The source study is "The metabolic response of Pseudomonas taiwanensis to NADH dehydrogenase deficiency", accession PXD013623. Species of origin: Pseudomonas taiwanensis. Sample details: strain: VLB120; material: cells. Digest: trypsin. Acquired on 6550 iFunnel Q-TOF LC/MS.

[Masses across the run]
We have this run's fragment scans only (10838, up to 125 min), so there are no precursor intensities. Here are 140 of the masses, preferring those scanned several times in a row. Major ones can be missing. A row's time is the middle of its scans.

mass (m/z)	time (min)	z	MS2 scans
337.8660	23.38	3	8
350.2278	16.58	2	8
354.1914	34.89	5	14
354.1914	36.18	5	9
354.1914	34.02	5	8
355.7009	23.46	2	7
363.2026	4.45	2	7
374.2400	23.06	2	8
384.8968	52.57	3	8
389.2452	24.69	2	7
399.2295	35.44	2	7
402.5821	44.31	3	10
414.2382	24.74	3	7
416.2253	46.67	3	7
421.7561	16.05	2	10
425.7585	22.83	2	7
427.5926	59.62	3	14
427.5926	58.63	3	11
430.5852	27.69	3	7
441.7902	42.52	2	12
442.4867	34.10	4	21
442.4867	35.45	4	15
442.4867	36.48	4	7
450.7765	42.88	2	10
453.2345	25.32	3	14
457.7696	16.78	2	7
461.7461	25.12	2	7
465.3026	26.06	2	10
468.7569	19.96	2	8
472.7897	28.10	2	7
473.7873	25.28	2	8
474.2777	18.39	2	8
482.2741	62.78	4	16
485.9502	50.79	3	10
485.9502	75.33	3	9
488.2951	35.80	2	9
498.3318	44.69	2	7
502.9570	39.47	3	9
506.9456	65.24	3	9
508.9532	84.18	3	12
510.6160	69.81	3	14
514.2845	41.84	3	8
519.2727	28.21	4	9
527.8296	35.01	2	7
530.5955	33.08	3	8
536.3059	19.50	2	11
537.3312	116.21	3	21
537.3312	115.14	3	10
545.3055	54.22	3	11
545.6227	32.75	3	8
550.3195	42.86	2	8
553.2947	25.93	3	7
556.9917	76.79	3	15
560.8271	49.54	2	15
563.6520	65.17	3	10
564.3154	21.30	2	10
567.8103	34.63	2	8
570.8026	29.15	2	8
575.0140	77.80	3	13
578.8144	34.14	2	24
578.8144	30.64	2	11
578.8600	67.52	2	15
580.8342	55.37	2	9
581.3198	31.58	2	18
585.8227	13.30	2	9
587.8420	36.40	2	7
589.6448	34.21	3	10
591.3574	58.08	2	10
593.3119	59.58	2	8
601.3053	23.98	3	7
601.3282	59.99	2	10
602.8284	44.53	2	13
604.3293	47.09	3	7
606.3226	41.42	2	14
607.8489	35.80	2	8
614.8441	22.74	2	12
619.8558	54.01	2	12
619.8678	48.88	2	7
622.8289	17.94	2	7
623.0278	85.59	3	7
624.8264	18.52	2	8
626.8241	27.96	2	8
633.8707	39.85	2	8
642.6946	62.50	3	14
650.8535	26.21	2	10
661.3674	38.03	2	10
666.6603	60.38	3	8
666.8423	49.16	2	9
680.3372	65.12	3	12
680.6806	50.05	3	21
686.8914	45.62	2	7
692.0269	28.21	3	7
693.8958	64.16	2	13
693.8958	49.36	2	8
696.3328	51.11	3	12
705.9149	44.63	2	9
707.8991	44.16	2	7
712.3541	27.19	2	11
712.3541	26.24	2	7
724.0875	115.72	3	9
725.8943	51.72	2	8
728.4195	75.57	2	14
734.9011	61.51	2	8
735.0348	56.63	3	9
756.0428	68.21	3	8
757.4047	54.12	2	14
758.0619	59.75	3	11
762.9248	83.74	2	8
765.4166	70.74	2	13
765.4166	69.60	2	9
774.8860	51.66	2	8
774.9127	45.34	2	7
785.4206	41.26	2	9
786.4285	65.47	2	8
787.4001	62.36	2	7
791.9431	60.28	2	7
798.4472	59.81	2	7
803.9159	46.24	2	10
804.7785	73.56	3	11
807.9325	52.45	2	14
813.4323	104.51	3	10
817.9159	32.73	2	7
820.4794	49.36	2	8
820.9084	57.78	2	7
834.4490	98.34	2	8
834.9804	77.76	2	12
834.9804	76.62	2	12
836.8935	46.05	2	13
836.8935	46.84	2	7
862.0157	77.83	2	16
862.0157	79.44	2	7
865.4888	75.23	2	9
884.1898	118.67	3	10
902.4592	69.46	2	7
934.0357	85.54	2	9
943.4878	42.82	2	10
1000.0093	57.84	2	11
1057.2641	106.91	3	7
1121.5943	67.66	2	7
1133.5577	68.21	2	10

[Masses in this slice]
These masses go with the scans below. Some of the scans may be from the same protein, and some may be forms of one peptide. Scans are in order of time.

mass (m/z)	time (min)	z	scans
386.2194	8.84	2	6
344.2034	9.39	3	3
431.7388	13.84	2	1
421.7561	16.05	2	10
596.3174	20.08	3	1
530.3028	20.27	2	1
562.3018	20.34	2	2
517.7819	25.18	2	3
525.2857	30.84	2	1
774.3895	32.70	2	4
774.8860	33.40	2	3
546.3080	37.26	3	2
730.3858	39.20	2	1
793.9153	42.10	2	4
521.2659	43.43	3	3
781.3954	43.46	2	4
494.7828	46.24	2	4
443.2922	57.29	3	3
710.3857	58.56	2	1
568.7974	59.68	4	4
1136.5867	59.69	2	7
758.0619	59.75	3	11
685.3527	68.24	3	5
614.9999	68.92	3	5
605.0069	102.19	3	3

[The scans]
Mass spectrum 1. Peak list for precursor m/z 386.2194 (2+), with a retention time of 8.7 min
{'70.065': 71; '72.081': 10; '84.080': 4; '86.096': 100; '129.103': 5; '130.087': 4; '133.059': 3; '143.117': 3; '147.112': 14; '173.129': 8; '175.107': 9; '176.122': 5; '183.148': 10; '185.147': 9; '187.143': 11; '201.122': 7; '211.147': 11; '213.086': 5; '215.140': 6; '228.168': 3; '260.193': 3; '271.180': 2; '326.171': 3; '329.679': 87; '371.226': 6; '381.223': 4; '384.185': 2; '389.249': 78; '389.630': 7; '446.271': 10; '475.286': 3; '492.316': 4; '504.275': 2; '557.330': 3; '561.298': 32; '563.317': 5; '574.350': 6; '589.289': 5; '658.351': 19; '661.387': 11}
Proposed sequence: LPN(deam)GTIR [0.95]
From: Large ribosomal subunit protein bL9 (rplI, A0A7L9GKS5)
Fragment assignments:
70.065: Imm-P
86.096: Imm-L/I
183.148: a2
187.143: internal TI-CO
213.086: internal PN(deam)
215.140: internal TI
326.171: b3
329.679: y6²⁺
389.249: y3
446.271: y4
561.298: y5
658.351: y6

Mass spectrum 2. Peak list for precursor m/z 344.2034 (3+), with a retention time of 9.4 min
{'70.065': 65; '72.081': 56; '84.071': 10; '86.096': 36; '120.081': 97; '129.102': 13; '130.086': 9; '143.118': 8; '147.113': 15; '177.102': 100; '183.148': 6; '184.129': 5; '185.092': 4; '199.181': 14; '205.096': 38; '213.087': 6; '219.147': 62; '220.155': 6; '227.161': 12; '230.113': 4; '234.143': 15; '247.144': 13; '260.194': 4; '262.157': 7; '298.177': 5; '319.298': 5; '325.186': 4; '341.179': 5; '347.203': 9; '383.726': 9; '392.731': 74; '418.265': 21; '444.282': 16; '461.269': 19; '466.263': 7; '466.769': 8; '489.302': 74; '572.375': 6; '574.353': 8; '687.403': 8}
Proposed sequence: VFPDKPISK [0.90]
From: 50S ribosomal protein L16 (rplP, A0ABR6VE35)
Fragment assignments:
70.065: Imm-P
72.081: Imm-V
86.096: Imm-L/I
120.081: Imm-F
129.102: y1-H2O
130.086: y1-NH3
147.113: y1
185.092: internal PD-CO
213.087: internal PD
219.147: a2
234.143: y2
247.144: b2
262.157: y7³⁺
298.177: internal PIS
341.179: internal PDK
383.726: y7-H2O²⁺
392.731: y7²⁺
444.282: y4
466.263: y8²⁺
466.769: y8²⁺ isotope
572.375: y5
687.403: y6

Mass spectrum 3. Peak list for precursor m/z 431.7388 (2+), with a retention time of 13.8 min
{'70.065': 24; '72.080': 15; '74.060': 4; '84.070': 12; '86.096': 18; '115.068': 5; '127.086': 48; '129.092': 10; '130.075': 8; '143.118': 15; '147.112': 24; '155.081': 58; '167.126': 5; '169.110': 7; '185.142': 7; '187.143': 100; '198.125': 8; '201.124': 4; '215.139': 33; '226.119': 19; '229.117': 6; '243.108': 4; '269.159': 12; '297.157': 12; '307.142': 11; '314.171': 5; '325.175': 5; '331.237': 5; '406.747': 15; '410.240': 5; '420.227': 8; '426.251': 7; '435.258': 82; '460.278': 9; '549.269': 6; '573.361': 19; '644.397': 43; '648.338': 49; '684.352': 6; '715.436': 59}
Proposed sequence: TIVELC(cam)K [0.99]
From: Dihydroxy-acid dehydratase (ilvD, A0ABR6VFZ3)
Fragment assignments:
72.080: Imm-V
74.060: a1
86.096: Imm-L/I
147.112: y1
187.143: a2
215.139: b2
307.142: y2
420.227: y3
549.269: y4
648.338: y5

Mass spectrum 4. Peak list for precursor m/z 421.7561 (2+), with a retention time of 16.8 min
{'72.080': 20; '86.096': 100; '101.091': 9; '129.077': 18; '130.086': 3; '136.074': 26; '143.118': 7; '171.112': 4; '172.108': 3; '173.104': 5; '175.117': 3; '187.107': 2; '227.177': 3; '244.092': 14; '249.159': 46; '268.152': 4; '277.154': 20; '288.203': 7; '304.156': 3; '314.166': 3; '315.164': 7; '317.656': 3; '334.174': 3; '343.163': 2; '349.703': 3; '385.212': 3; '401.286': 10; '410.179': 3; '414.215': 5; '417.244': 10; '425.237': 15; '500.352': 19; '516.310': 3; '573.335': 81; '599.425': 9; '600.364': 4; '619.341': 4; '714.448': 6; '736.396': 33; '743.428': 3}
Proposed sequence: AGDVVIIR [0.99]
From: Dihydroxy-acid dehydratase (ilvD, A0ABR6VFZ3)
Fragment assignments:
72.080: Imm-V
86.096: Imm-L/I
175.117: y1
244.092: b3
288.203: y2
315.164: a4
343.163: b4
401.286: y3
500.352: y4
599.425: y5
714.448: y6

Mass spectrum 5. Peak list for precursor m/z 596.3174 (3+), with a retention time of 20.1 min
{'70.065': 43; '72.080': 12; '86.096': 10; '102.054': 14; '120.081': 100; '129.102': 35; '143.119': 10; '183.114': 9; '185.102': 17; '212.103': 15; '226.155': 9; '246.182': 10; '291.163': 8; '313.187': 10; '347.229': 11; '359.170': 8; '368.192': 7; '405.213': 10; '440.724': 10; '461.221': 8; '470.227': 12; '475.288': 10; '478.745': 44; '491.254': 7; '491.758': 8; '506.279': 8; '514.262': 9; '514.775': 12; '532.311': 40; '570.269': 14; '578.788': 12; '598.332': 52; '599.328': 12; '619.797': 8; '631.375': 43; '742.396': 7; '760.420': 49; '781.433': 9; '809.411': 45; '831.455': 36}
Proposed sequence: KPSPTSPNFAEVGQTVK [0.90]
From: Biotin carboxyl carrier protein of acetyl-CoA carboxylase (HU747_21850, A0ABR6VCN7)
Fragment assignments:
70.065: Imm-P
72.080: Imm-V
102.054: Imm-E
120.081: Imm-F
129.102: y1-H2O
212.103: internal PN
226.155: b2
246.182: y2
313.187: b3
347.229: y3
359.170: internal PNF
405.213: b8²⁺
470.227: b9-NH3²⁺
475.288: y4
478.745: b9²⁺
514.262: b10²⁺
532.311: y5
570.269: b11-NH3²⁺
578.788: b11²⁺
619.797: b12-NH3²⁺
631.375: y6
742.396: y7-H2O
760.420: y7
809.411: b8
831.455: y8

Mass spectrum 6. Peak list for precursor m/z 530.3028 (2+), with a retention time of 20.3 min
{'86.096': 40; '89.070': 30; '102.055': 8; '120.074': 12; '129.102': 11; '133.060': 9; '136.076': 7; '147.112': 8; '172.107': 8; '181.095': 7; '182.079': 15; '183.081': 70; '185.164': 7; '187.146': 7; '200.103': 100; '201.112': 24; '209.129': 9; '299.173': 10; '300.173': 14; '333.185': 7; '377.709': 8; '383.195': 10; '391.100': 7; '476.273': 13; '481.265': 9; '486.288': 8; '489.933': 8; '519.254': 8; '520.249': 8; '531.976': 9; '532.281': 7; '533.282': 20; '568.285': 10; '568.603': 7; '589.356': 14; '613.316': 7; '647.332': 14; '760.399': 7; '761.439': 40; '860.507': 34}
Proposed sequence: AQVTALDTLK [0.99]
From: Imelysin (ICN73_01845, A0A7L9GH73)
Fragment assignments:
86.096: Imm-L/I
129.102: y1-H2O
147.112: y1
172.107: a2
200.103: b2
299.173: b3
383.195: b4-NH3
476.273: y4
589.356: y5
761.439: y7
860.507: y8

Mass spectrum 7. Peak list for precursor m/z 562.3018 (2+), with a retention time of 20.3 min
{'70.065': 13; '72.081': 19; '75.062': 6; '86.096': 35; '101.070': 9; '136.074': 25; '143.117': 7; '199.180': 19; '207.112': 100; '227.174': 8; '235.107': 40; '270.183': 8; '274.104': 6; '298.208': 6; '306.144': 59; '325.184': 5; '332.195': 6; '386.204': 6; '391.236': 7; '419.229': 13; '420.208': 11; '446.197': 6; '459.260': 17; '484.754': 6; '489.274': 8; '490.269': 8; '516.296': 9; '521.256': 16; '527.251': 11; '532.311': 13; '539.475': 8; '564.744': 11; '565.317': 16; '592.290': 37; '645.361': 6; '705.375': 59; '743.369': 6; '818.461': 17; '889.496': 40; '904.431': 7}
Proposed sequence: AYALLATSADK [0.99]
From: Dihydroxy-acid dehydratase (ilvD, A0ABR6VFZ3)
Fragment assignments:
86.096: Imm-L/I
136.074: Imm-Y
199.180: internal LL-CO
207.112: a2
227.174: internal LL
235.107: b2
274.104: internal SAD
306.144: b3
391.236: a4
419.229: b4
420.208: y4
521.256: y5
532.311: b5
592.290: y6
705.375: y7
818.461: y8
889.496: y9

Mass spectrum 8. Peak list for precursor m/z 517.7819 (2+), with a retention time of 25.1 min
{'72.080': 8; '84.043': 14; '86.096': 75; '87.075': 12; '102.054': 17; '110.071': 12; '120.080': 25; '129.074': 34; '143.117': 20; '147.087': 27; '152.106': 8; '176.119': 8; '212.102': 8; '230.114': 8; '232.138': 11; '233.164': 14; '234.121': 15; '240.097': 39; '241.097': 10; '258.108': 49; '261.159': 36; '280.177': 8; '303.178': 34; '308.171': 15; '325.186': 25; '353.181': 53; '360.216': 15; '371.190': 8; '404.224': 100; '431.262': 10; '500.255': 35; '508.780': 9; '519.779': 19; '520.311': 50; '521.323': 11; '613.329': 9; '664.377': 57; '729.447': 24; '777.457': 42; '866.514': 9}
Proposed sequence: EQLFLTAGR [0.99]
From: Dihydroxy-acid dehydratase (ilvD, A0ABR6VFZ3)
Fragment assignments:
84.043: Imm-E-H2O
86.096: Imm-L/I
102.054: a1
120.080: Imm-F
230.114: a2
232.138: y2
233.164: internal LF-CO
240.097: b2-H2O
258.108: b2
261.159: internal LF
303.178: y3
353.181: b3-H2O
371.190: b3
404.224: y4
500.255: b4-H2O
508.780: p-H2O²⁺
613.329: b5-H2O
664.377: y6
777.457: y7

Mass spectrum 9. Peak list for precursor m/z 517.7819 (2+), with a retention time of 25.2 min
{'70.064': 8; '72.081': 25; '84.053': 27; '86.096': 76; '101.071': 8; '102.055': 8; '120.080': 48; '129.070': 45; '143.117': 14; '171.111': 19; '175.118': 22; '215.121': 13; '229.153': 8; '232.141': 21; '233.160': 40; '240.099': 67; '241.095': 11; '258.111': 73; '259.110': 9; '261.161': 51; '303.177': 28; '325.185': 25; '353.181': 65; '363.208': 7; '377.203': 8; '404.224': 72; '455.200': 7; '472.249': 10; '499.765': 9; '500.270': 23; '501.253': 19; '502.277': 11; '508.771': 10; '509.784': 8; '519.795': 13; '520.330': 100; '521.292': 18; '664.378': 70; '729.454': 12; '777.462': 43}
The same precursor as scan 8 and at about the same time. Shared peaks include scan 8's b2, y2, y3, y4, y6 and y7.
Proposed sequence: EQLFLTAGR [0.99]
From: Dihydroxy-acid dehydratase (ilvD, A0ABR6VFZ3)
Fragment assignments:
86.096: Imm-L/I
101.071: Imm-Q
102.055: a1
120.080: Imm-F
175.118: y1
232.141: y2
240.099: b2-H2O
258.111: b2
261.161: internal LF
303.177: y3
353.181: b3-H2O
404.224: y4
508.771: p-H2O²⁺
664.378: y6
777.462: y7

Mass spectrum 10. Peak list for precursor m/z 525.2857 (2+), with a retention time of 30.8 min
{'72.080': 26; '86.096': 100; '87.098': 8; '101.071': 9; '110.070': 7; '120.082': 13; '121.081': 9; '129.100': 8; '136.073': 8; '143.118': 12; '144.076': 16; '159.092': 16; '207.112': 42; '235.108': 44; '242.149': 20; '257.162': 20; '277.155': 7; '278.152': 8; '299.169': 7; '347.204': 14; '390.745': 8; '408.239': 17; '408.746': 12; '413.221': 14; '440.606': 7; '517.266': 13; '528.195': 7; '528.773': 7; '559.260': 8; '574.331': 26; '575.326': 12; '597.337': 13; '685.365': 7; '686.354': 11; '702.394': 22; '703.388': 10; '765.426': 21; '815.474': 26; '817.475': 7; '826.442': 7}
Proposed sequence: SFLQNLATR [0.99]
From: ATP-binding protein Uup (uup, A0A7L9G9X6)
Fragment assignments:
86.096: Imm-L/I
87.098: Imm-L/I isotope
101.071: Imm-Q
120.082: Imm-F
207.112: a2
235.108: b2
242.149: internal LQ
299.169: internal NLA
347.204: y3
408.239: y7²⁺
574.331: y5
685.365: b6-H2O
686.354: b6-NH3
702.394: y6
815.474: y7

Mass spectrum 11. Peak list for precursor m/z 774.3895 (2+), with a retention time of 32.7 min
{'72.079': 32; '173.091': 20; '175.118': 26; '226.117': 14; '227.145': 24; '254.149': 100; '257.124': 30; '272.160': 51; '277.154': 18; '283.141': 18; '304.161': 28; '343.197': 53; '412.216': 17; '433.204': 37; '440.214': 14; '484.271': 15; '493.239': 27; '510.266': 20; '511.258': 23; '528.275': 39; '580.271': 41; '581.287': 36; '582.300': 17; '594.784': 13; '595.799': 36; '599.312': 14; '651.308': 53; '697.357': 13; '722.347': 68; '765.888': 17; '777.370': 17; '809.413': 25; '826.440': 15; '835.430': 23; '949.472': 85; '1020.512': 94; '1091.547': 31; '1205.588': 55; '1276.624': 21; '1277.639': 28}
Proposed sequence: ATVANAANLAAFEER [0.99]
From: Large ribosomal subunit protein bL9 (rplI, A0A7L9GKS5)
Fragment assignments:
72.079: Imm-V
173.091: b2
175.118: y1
254.149: b3-H2O
257.124: internal ANA
272.160: b3
304.161: y2
343.197: b4
433.204: y3
440.214: b5-NH3
510.266: b6-H2O
528.275: b6
580.271: y4
594.784: y11-NH3²⁺
599.312: b7
651.308: y5
722.347: y6
809.413: b9-NH3
826.440: b9
835.430: y7
949.472: y8
1020.512: y9
1091.547: y10
1205.588: y11
1276.624: y12

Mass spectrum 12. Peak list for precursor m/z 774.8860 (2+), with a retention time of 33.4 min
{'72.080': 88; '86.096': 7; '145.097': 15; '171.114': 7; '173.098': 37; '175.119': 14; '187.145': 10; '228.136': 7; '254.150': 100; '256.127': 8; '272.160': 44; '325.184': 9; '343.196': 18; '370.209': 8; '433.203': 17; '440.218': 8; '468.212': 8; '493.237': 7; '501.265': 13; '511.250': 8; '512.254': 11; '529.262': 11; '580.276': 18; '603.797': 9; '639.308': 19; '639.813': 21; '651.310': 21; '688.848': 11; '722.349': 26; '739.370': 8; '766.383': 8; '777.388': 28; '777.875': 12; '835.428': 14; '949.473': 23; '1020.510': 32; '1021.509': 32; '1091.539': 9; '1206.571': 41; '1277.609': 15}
Compared with scan 11, the neutral mass is about 0.99 Da heavier. The peaks in common include scan 11's y3, y4, y5, y6, y7, y8, y9 and y10. Moved by the same mass: that scan's b6 to 529.262, y11 to 1206.571, y12 to 1277.609.
Proposed sequence: ATVAN(deam)AANLAAFEER [0.99]
From: Large ribosomal subunit protein bL9 (rplI, A0A7L9GKS5)
Fragment assignments:
72.080: Imm-V
86.096: Imm-L/I
145.097: a2
171.114: internal VA
175.119: y1
228.136: internal NL
254.150: b3-H2O
272.160: b3
325.184: b4-H2O
343.196: b4
370.209: internal AANL
433.203: y3
440.218: b5-H2O
501.265: a6
511.250: b6-H2O
529.262: b6
580.276: y4
603.797: y11²⁺
639.308: y12²⁺
639.813: y12²⁺ isotope
651.310: y5
688.848: y13²⁺
722.349: y6
739.370: y14²⁺
766.383: p-NH3²⁺
835.428: y7
949.473: y8
1020.510: y9
1021.509: y9 isotope
1091.539: y10
1206.571: y11
1277.609: y12

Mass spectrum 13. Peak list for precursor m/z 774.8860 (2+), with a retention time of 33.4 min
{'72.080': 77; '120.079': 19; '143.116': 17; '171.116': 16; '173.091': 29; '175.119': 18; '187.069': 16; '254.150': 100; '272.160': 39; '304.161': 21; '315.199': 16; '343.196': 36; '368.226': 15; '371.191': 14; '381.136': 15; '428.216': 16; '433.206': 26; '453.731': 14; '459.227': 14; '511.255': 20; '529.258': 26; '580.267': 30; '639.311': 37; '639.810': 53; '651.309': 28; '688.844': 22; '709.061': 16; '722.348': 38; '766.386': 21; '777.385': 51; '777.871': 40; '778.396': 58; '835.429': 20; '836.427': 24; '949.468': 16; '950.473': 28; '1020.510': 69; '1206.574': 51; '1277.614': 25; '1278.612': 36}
Same precursor as scan 12 and at about the same time. The peaks in common include that scan's y6, y7, y8, y9, y11, y12, y12²⁺ and y13²⁺.
Proposed sequence: ATVAN(deam)AANLAAFEER [0.95]
From: Large ribosomal subunit protein bL9 (rplI, A0A7L9GKS5)
Fragment assignments:
72.080: Imm-V
120.079: Imm-F
173.091: b2
175.119: y1
187.069: internal AN(deam)
254.150: b3-H2O
272.160: b3
304.161: y2
343.196: b4
433.206: y3
511.255: b6-H2O
529.258: b6
580.267: y4
639.311: y12²⁺
639.810: y12²⁺ isotope
651.309: y5
688.844: y13²⁺
722.348: y6
766.386: p-NH3²⁺
835.429: y7
949.468: y8
1020.510: y9
1206.574: y11
1277.614: y12
1278.612: y12 isotope

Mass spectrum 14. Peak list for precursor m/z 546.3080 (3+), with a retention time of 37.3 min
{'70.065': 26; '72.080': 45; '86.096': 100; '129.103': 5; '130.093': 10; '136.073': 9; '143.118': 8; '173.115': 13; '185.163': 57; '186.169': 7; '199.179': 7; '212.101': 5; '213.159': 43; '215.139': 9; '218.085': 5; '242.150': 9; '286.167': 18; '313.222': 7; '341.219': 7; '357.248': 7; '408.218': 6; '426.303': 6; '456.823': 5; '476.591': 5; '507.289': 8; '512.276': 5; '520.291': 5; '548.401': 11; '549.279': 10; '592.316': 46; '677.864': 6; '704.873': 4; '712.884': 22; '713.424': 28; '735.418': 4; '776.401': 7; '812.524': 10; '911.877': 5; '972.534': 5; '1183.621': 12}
Proposed sequence: no confident match

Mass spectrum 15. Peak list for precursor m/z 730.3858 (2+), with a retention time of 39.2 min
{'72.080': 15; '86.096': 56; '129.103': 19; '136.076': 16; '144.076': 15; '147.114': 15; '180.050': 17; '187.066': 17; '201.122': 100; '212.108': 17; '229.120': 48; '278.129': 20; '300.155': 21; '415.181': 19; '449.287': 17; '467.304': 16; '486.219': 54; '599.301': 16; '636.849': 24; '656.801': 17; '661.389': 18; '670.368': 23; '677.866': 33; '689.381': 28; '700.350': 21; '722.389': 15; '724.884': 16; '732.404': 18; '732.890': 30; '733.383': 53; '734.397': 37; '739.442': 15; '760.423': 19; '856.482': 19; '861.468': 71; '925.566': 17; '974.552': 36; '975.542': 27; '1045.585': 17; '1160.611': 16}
Proposed sequence: DIADALTASGVEVAK [0.99]
From: Large ribosomal subunit protein bL9 (rplI, A0A7L9GKS5)
Fragment assignments:
72.080: Imm-V
86.096: Imm-L/I
129.103: y1-H2O
147.114: y1
201.122: a2
229.120: b2
300.155: b3
415.181: b4
486.219: b5
599.301: b6
689.381: y7
700.350: b7
760.423: y8
861.468: y9
974.552: y10
1045.585: y11
1160.611: y12

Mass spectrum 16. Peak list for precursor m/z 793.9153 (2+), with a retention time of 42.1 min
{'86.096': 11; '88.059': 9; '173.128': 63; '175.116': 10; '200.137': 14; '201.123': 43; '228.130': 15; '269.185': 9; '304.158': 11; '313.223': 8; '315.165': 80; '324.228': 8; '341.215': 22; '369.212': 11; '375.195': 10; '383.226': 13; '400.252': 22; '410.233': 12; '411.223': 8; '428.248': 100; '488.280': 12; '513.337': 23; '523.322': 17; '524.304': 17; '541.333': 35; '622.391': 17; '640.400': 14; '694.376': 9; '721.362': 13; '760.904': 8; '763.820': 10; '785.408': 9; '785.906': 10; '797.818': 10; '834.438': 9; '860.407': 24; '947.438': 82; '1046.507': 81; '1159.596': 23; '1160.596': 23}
Proposed sequence: SINLLVSDQELAER [0.99]
From: Dihydroxy-acid dehydratase (ilvD, A0ABR6VFZ3)
Fragment assignments:
86.096: Imm-L/I
173.128: a2
175.116: y1
201.123: b2
304.158: y2
315.165: b3
341.215: internal INL
375.195: y3
400.252: a4
411.223: b4-NH3
428.248: b4
488.280: y4
513.337: a5
523.322: b5-H2O
524.304: b5-NH3
541.333: b5
622.391: b6-H2O
640.400: b6
785.408: p-NH3²⁺
785.906: p-NH3²⁺ isotope
860.407: y7
947.438: y8
1046.507: y9
1159.596: y10
1160.596: y10 isotope

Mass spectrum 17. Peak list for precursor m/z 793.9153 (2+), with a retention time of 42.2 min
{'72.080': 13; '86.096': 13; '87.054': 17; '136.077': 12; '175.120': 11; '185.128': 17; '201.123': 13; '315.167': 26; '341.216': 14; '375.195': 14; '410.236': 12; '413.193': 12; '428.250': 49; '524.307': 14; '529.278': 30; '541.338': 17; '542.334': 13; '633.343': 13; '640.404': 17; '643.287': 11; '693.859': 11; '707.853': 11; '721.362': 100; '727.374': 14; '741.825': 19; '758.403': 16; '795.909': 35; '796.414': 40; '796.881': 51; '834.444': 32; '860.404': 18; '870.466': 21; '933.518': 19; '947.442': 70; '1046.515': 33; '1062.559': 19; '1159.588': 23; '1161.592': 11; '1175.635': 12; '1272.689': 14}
The same precursor as scan 16 and at about the same time. Recurring here: that scan's b5, b6, y1, y3, y7, y8, y9 and y10.
Proposed sequence: SINLLVSDQELAER [0.99]
From: Dihydroxy-acid dehydratase (ilvD, A0ABR6VFZ3)
Fragment assignments:
72.080: Imm-V
86.096: Imm-L/I
175.120: y1
185.128: internal LA
201.123: b2
315.167: b3
341.216: internal INL
375.195: y3
410.236: b4-H2O
428.250: b4
524.307: b5-NH3
541.338: b5
640.404: b6
693.859: y12²⁺
727.374: y6-H2O
860.404: y7
947.442: y8
1046.515: y9
1159.588: y10
1272.689: y11

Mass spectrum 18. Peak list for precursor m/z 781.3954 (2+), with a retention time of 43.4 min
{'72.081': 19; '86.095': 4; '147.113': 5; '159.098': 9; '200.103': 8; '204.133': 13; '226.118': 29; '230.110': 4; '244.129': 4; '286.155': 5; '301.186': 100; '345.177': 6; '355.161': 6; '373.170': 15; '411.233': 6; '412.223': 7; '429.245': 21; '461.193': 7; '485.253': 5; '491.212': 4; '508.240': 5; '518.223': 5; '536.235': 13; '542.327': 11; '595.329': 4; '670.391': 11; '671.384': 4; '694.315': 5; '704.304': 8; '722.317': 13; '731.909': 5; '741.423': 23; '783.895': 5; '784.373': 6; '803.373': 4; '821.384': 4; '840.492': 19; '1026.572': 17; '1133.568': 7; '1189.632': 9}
Proposed sequence: GSVEYWVAQIQPGK [0.99]
From: 50S ribosomal protein L16 (rplP, A0ABR6VE35)
Fragment assignments:
72.081: Imm-V
86.095: Imm-L/I
147.113: y1
200.103: internal AQ
204.133: y2
226.118: b3-H2O
244.129: b3
286.155: internal WV
301.186: y3
345.177: a4
355.161: b4-H2O
373.170: b4
411.233: y4-H2O
412.223: y4-NH3
429.245: y4
485.253: internal WVAQ
508.240: a5
518.223: b5-H2O
536.235: b5
542.327: y5
595.329: y10²⁺
670.391: y6
694.315: a6
704.304: b6-H2O
722.317: b6
741.423: y7
803.373: b7-H2O
821.384: b7
840.492: y8
1026.572: y9
1133.568: b10
1189.632: y10

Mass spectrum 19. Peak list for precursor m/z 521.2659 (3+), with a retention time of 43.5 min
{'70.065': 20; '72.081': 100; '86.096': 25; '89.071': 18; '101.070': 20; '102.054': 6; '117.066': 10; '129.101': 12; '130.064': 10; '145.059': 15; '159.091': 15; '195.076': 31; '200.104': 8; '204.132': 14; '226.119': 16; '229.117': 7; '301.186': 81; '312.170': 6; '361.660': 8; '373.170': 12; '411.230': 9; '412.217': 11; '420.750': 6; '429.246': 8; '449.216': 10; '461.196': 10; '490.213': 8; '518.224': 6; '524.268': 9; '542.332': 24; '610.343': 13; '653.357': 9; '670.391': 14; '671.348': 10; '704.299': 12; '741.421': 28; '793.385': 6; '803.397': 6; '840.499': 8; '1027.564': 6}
Same neutral mass as scan 18, at another charge and at about the same time. The peaks in common include scan 18's b4, y2, y3, y4, y5, y6, y7 and y8.
Proposed sequence: GSVEYWVAQIQPGK [0.99]
From: 50S ribosomal protein L16 (rplP, A0ABR6VE35)
Fragment assignments:
70.065: Imm-P
72.081: Imm-V
86.096: Imm-L/I
101.070: Imm-Q
102.054: Imm-E
117.066: a2
129.101: y1-H2O
145.059: b2
159.091: Imm-W
200.104: internal AQ
204.132: y2
226.119: b3-H2O
229.117: internal VE
301.186: y3
373.170: b4
412.217: y4-NH3
420.750: y8²⁺
429.246: y4
449.216: internal YWV
518.224: b5-H2O
542.332: y5
653.357: y6-NH3
670.391: y6
704.299: b6-H2O
741.421: y7
840.499: y8

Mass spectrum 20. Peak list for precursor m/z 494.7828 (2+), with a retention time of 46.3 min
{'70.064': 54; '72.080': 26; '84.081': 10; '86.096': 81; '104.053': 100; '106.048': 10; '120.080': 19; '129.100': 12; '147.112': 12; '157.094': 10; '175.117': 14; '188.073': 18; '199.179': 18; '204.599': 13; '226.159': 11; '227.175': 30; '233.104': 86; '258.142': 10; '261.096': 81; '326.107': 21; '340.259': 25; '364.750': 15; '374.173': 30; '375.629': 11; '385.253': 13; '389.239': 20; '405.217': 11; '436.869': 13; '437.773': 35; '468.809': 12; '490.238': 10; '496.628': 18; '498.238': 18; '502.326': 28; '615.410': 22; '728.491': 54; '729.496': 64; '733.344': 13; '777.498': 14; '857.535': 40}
Proposed sequence: MELILLEK [0.90]
From: Large ribosomal subunit protein bL9 (rplI, A0A7L9GKS5)
Fragment assignments:
84.081: Imm-K-NH3
86.096: Imm-L/I
104.053: Imm-M
147.112: y1
258.142: y2-H2O
340.259: internal LIL
364.750: y6²⁺
374.173: b3
389.239: y3
502.326: y4
615.410: y5
728.491: y6
857.535: y7

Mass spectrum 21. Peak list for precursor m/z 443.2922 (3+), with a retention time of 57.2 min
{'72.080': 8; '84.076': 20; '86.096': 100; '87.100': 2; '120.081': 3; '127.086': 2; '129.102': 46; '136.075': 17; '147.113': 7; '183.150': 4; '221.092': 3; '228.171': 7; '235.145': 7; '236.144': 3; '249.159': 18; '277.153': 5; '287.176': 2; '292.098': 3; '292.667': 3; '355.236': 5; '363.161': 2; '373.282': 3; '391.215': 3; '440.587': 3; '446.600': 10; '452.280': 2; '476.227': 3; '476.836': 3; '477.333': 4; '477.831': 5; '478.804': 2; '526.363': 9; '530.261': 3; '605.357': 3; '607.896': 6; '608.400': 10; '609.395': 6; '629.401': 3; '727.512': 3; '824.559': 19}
Proposed sequence: IYVKPLLQLIK [0.99]
From: Phosphoribosylformylglycinamidine cyclo-ligase (purM, A0A7L9GMK3)
Fragment assignments:
72.080: Imm-V
86.096: Imm-L/I
87.100: Imm-L/I isotope
129.102: y1-H2O
136.075: Imm-Y
147.113: y1
228.171: internal VK
249.159: a2
277.153: b2
355.236: internal LLQ
373.282: y3
476.836: y8²⁺
526.363: y9²⁺
607.896: y10²⁺
727.512: y6
824.559: y7

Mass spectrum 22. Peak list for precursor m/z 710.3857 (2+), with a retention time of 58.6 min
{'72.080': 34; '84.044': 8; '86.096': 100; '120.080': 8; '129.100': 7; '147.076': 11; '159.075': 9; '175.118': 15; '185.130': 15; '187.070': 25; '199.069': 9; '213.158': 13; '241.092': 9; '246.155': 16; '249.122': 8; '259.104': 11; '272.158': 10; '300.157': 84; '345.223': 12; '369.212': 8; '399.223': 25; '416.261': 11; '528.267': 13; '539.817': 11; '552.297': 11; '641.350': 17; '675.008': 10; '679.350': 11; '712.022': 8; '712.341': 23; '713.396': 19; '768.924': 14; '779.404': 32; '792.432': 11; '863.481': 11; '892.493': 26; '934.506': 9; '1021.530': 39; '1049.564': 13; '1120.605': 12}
Proposed sequence: none found

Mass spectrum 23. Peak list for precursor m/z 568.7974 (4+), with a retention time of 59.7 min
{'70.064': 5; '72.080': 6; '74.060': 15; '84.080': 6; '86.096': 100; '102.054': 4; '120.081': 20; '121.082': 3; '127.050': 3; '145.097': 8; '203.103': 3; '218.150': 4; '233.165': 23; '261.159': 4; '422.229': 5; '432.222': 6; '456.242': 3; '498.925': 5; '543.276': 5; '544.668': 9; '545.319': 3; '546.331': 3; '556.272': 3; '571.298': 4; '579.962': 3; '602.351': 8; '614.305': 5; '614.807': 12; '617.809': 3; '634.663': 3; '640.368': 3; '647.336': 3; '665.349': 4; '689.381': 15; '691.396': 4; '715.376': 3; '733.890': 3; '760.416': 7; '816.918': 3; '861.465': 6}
Compared with scan 15, the neutral mass is about 812.40 Da heavier. The peaks in common include that scan's y7, y8 and y9.
Proposed sequence: LFGSIGTHDIADALTASGVEVAK [0.90]
From: Large ribosomal subunit protein bL9 (rplI, A0A7L9GKS5)
Fragment assignments:
72.080: Imm-V
74.060: y1²⁺
84.080: Imm-K-NH3
86.096: Imm-L/I
102.054: Imm-E
120.081: Imm-F
218.150: y2
233.165: a2
261.159: b2
422.229: y9-H2O²⁺
545.319: y5
602.351: y6
614.305: b12²⁺
689.381: y7
760.416: y8
861.465: y9

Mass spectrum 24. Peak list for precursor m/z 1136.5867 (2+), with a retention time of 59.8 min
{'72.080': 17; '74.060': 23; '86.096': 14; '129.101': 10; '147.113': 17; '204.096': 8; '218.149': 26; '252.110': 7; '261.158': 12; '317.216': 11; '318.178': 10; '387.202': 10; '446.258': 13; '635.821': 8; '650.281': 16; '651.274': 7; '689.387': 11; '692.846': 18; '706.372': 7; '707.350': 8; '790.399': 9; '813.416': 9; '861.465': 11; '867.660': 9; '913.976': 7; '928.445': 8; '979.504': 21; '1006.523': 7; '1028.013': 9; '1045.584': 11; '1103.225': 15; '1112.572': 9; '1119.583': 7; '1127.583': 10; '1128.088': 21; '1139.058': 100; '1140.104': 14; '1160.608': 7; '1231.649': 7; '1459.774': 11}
The same neutral mass as scan 23, at another charge and at about the same time. The peaks in common include that scan's b2, y2, y7 and y9.
Proposed sequence: LFGSIGTHDIADALTASGVEVAK [0.99]
From: Large ribosomal subunit protein bL9 (rplI, A0A7L9GKS5)
Fragment assignments:
72.080: Imm-V
74.060: Imm-T
86.096: Imm-L/I
129.101: y1-H2O
147.113: y1
218.149: y2
261.158: b2
317.216: y3
318.178: b3
387.202: b4-H2O
446.258: y4
689.387: y7
706.372: b14²⁺
790.399: y16-NH3²⁺
813.416: b8
861.465: y9
913.976: b19²⁺
928.445: b9
1006.523: y21²⁺
1028.013: b21²⁺
1045.584: y11
1112.572: b11
1127.583: p-H2O²⁺
1128.088: p-NH3²⁺
1160.608: y12
1231.649: y13
1459.774: y15

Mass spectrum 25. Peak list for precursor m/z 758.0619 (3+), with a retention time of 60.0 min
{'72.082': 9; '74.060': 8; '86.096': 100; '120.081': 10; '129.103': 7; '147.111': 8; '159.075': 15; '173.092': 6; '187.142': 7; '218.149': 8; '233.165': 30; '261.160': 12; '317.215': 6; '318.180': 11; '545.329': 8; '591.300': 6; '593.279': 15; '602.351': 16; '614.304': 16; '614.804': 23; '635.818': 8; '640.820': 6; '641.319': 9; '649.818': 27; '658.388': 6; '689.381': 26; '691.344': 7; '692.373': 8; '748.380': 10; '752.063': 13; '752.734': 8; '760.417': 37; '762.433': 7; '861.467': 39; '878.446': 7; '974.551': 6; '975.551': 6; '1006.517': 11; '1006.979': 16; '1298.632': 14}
Same neutral mass as scan 23, at another charge and at about the same time. The peaks in common include scan 23's b12²⁺, y1²⁺, y2, y5, y6, y7, y8 and y9.
Proposed sequence: LFGSIGTHDIADALTASGVEVAK [0.99]
From: Large ribosomal subunit protein bL9 (rplI, A0A7L9GKS5)
Fragment assignments:
72.082: Imm-V
74.060: y1²⁺
86.096: Imm-L/I
120.081: Imm-F
129.103: y1-H2O
147.111: y1
159.075: internal GT
173.092: internal TA
218.149: y2
233.165: a2
261.160: b2
317.215: y3
318.180: b3
545.329: y5
602.351: y6
614.304: b12²⁺
614.804: b12²⁺ isotope
640.820: b13-H2O²⁺
649.818: b13²⁺
689.381: y7
752.063: p-H2O³⁺
760.417: y8
861.467: y9
974.551: y10
975.551: y10 isotope
1006.517: y21²⁺
1298.632: b13

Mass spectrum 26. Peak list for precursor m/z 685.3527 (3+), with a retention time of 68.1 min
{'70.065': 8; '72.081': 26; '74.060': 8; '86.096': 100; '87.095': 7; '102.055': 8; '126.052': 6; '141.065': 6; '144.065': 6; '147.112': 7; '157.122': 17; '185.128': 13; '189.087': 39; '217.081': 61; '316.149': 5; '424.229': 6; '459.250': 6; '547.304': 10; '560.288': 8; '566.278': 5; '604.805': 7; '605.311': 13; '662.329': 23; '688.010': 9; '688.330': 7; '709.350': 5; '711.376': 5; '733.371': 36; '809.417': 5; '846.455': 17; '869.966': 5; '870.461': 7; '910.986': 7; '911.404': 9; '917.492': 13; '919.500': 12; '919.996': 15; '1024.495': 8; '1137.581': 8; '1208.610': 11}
Proposed sequence: unidentified

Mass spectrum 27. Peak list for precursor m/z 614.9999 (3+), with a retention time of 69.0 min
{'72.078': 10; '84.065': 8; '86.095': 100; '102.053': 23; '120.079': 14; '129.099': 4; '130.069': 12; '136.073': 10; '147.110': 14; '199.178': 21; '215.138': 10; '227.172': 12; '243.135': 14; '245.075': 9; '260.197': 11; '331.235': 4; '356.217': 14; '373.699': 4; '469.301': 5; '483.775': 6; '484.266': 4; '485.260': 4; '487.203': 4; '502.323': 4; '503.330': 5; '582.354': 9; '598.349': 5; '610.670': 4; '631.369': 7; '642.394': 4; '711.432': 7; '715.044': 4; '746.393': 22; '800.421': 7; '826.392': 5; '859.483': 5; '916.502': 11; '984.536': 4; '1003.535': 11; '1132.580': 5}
Proposed sequence: LIELLEESGIDELEIK [0.99]
From: Biotin carboxyl carrier protein of acetyl-CoA carboxylase (HU747_21850, A0ABR6VCN7)
Fragment assignments:
86.095: Imm-L/I
147.110: y1
199.178: a2
215.138: internal IE-CO
227.172: b2
243.135: internal IE
245.075: internal DE
260.197: y2
356.217: b3
373.699: y6²⁺
469.301: b4
485.260: internal ELLE
487.203: internal DELE
502.323: y4
631.369: y5
711.432: b6
746.393: y6
859.483: y7
916.502: y8
984.536: b9
1003.535: y9
1132.580: y10

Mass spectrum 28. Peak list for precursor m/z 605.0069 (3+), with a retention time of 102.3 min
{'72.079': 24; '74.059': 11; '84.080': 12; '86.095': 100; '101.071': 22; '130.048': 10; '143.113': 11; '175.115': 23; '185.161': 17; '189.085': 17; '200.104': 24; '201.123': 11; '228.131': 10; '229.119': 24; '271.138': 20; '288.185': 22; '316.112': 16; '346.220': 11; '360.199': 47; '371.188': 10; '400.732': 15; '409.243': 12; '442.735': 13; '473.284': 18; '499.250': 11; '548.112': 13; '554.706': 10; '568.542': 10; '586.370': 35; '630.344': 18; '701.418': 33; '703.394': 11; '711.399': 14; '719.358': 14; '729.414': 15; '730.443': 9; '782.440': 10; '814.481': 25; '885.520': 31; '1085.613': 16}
Proposed sequence: TSVTQLVAQALDLLGQR [0.99]
From: UDP-N-acetylmuramoyl-L-alanyl-D-glutamate--2,6-diaminopimelate ligase (murE, A0ABR6V8U5)
Fragment assignments:
72.079: Imm-V
86.095: Imm-L/I
101.071: Imm-Q
189.085: b2
200.104: internal AQ
201.123: internal VT
229.119: internal LD
271.138: internal AQA
360.199: y3
371.188: b4-H2O
473.284: y4
499.250: b5-H2O
586.370: y5
630.344: b6
701.418: a7
711.399: b7-H2O
729.414: b7
782.440: b8-H2O
814.481: y7
885.520: y8

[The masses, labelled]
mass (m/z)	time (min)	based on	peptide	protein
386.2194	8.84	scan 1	LPN(deam)GTIR	rplI
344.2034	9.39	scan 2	VFPDKPISK	rplP
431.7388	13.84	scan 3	TIVELC(cam)K	ilvD
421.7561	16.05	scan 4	AGDVVIIR	ilvD
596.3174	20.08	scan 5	KPSPTSPNFAEVGQTVK	Biotin carboxyl carrier protein of acetyl-CoA carboxylase (A0ABR6VCN7)
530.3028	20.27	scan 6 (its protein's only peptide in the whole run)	AQVTALDTLK	Imelysin (A0A7L9GH73) (rests on one peptide)
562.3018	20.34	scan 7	AYALLATSADK	ilvD
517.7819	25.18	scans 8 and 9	EQLFLTAGR	ilvD
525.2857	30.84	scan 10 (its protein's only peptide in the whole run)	SFLQNLATR	uup (rests on one peptide)
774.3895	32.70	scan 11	ATVANAANLAAFEER	rplI
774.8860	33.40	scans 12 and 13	ATVAN(deam)AANLAAFEER	rplI
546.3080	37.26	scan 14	unassigned	-
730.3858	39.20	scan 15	DIADALTASGVEVAK	rplI
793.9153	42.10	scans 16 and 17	SINLLVSDQELAER	ilvD
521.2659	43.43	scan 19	GSVEYWVAQIQPGK	rplP
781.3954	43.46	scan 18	GSVEYWVAQIQPGK	rplP
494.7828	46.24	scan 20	MELILLEK	rplI
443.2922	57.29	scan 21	IYVKPLLQLIK	purM
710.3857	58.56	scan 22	unassigned	-
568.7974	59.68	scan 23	LFGSIGTHDIADALTASGVEVAK	rplI
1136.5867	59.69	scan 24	LFGSIGTHDIADALTASGVEVAK	rplI
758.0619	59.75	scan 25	LFGSIGTHDIADALTASGVEVAK	rplI
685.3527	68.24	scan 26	unassigned	-
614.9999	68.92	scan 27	LIELLEESGIDELEIK	Biotin carboxyl carrier protein of acetyl-CoA carboxylase (A0ABR6VCN7)
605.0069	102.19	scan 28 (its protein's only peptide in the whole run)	TSVTQLVAQALDLLGQR	murE (rests on one peptide)

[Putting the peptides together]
- Scans 1, 11, 12, 13, 15, 20, 23, 24 and 25: 5 peptides of Large ribosomal subunit protein bL9 (rplI, A0A7L9GKS5). These scans cover residues 1-8, 36-50, 89-111 and 116-122 of its 148 residues.
- Scans 2, 18 and 19: 2 peptides of 50S ribosomal protein L16 (rplP, A0ABR6VE35). These scans cover residues 68-76 and 88-101 of its 137 residues.
- Scans 3, 4, 7, 8, 9, 16 and 17: 5 peptides of Dihydroxy-acid dehydratase (ilvD, A0ABR6VFZ3). These scans cover residues 227-242, 470-477, 553-566 and 591-601 of its 613 residues.
- Scans 5 and 27: 2 peptides of Biotin carboxyl carrier protein of acetyl-CoA carboxylase (HU747_21850, A0ABR6VCN7). These scans cover residues 9-24 and 92-108 of its 154 residues.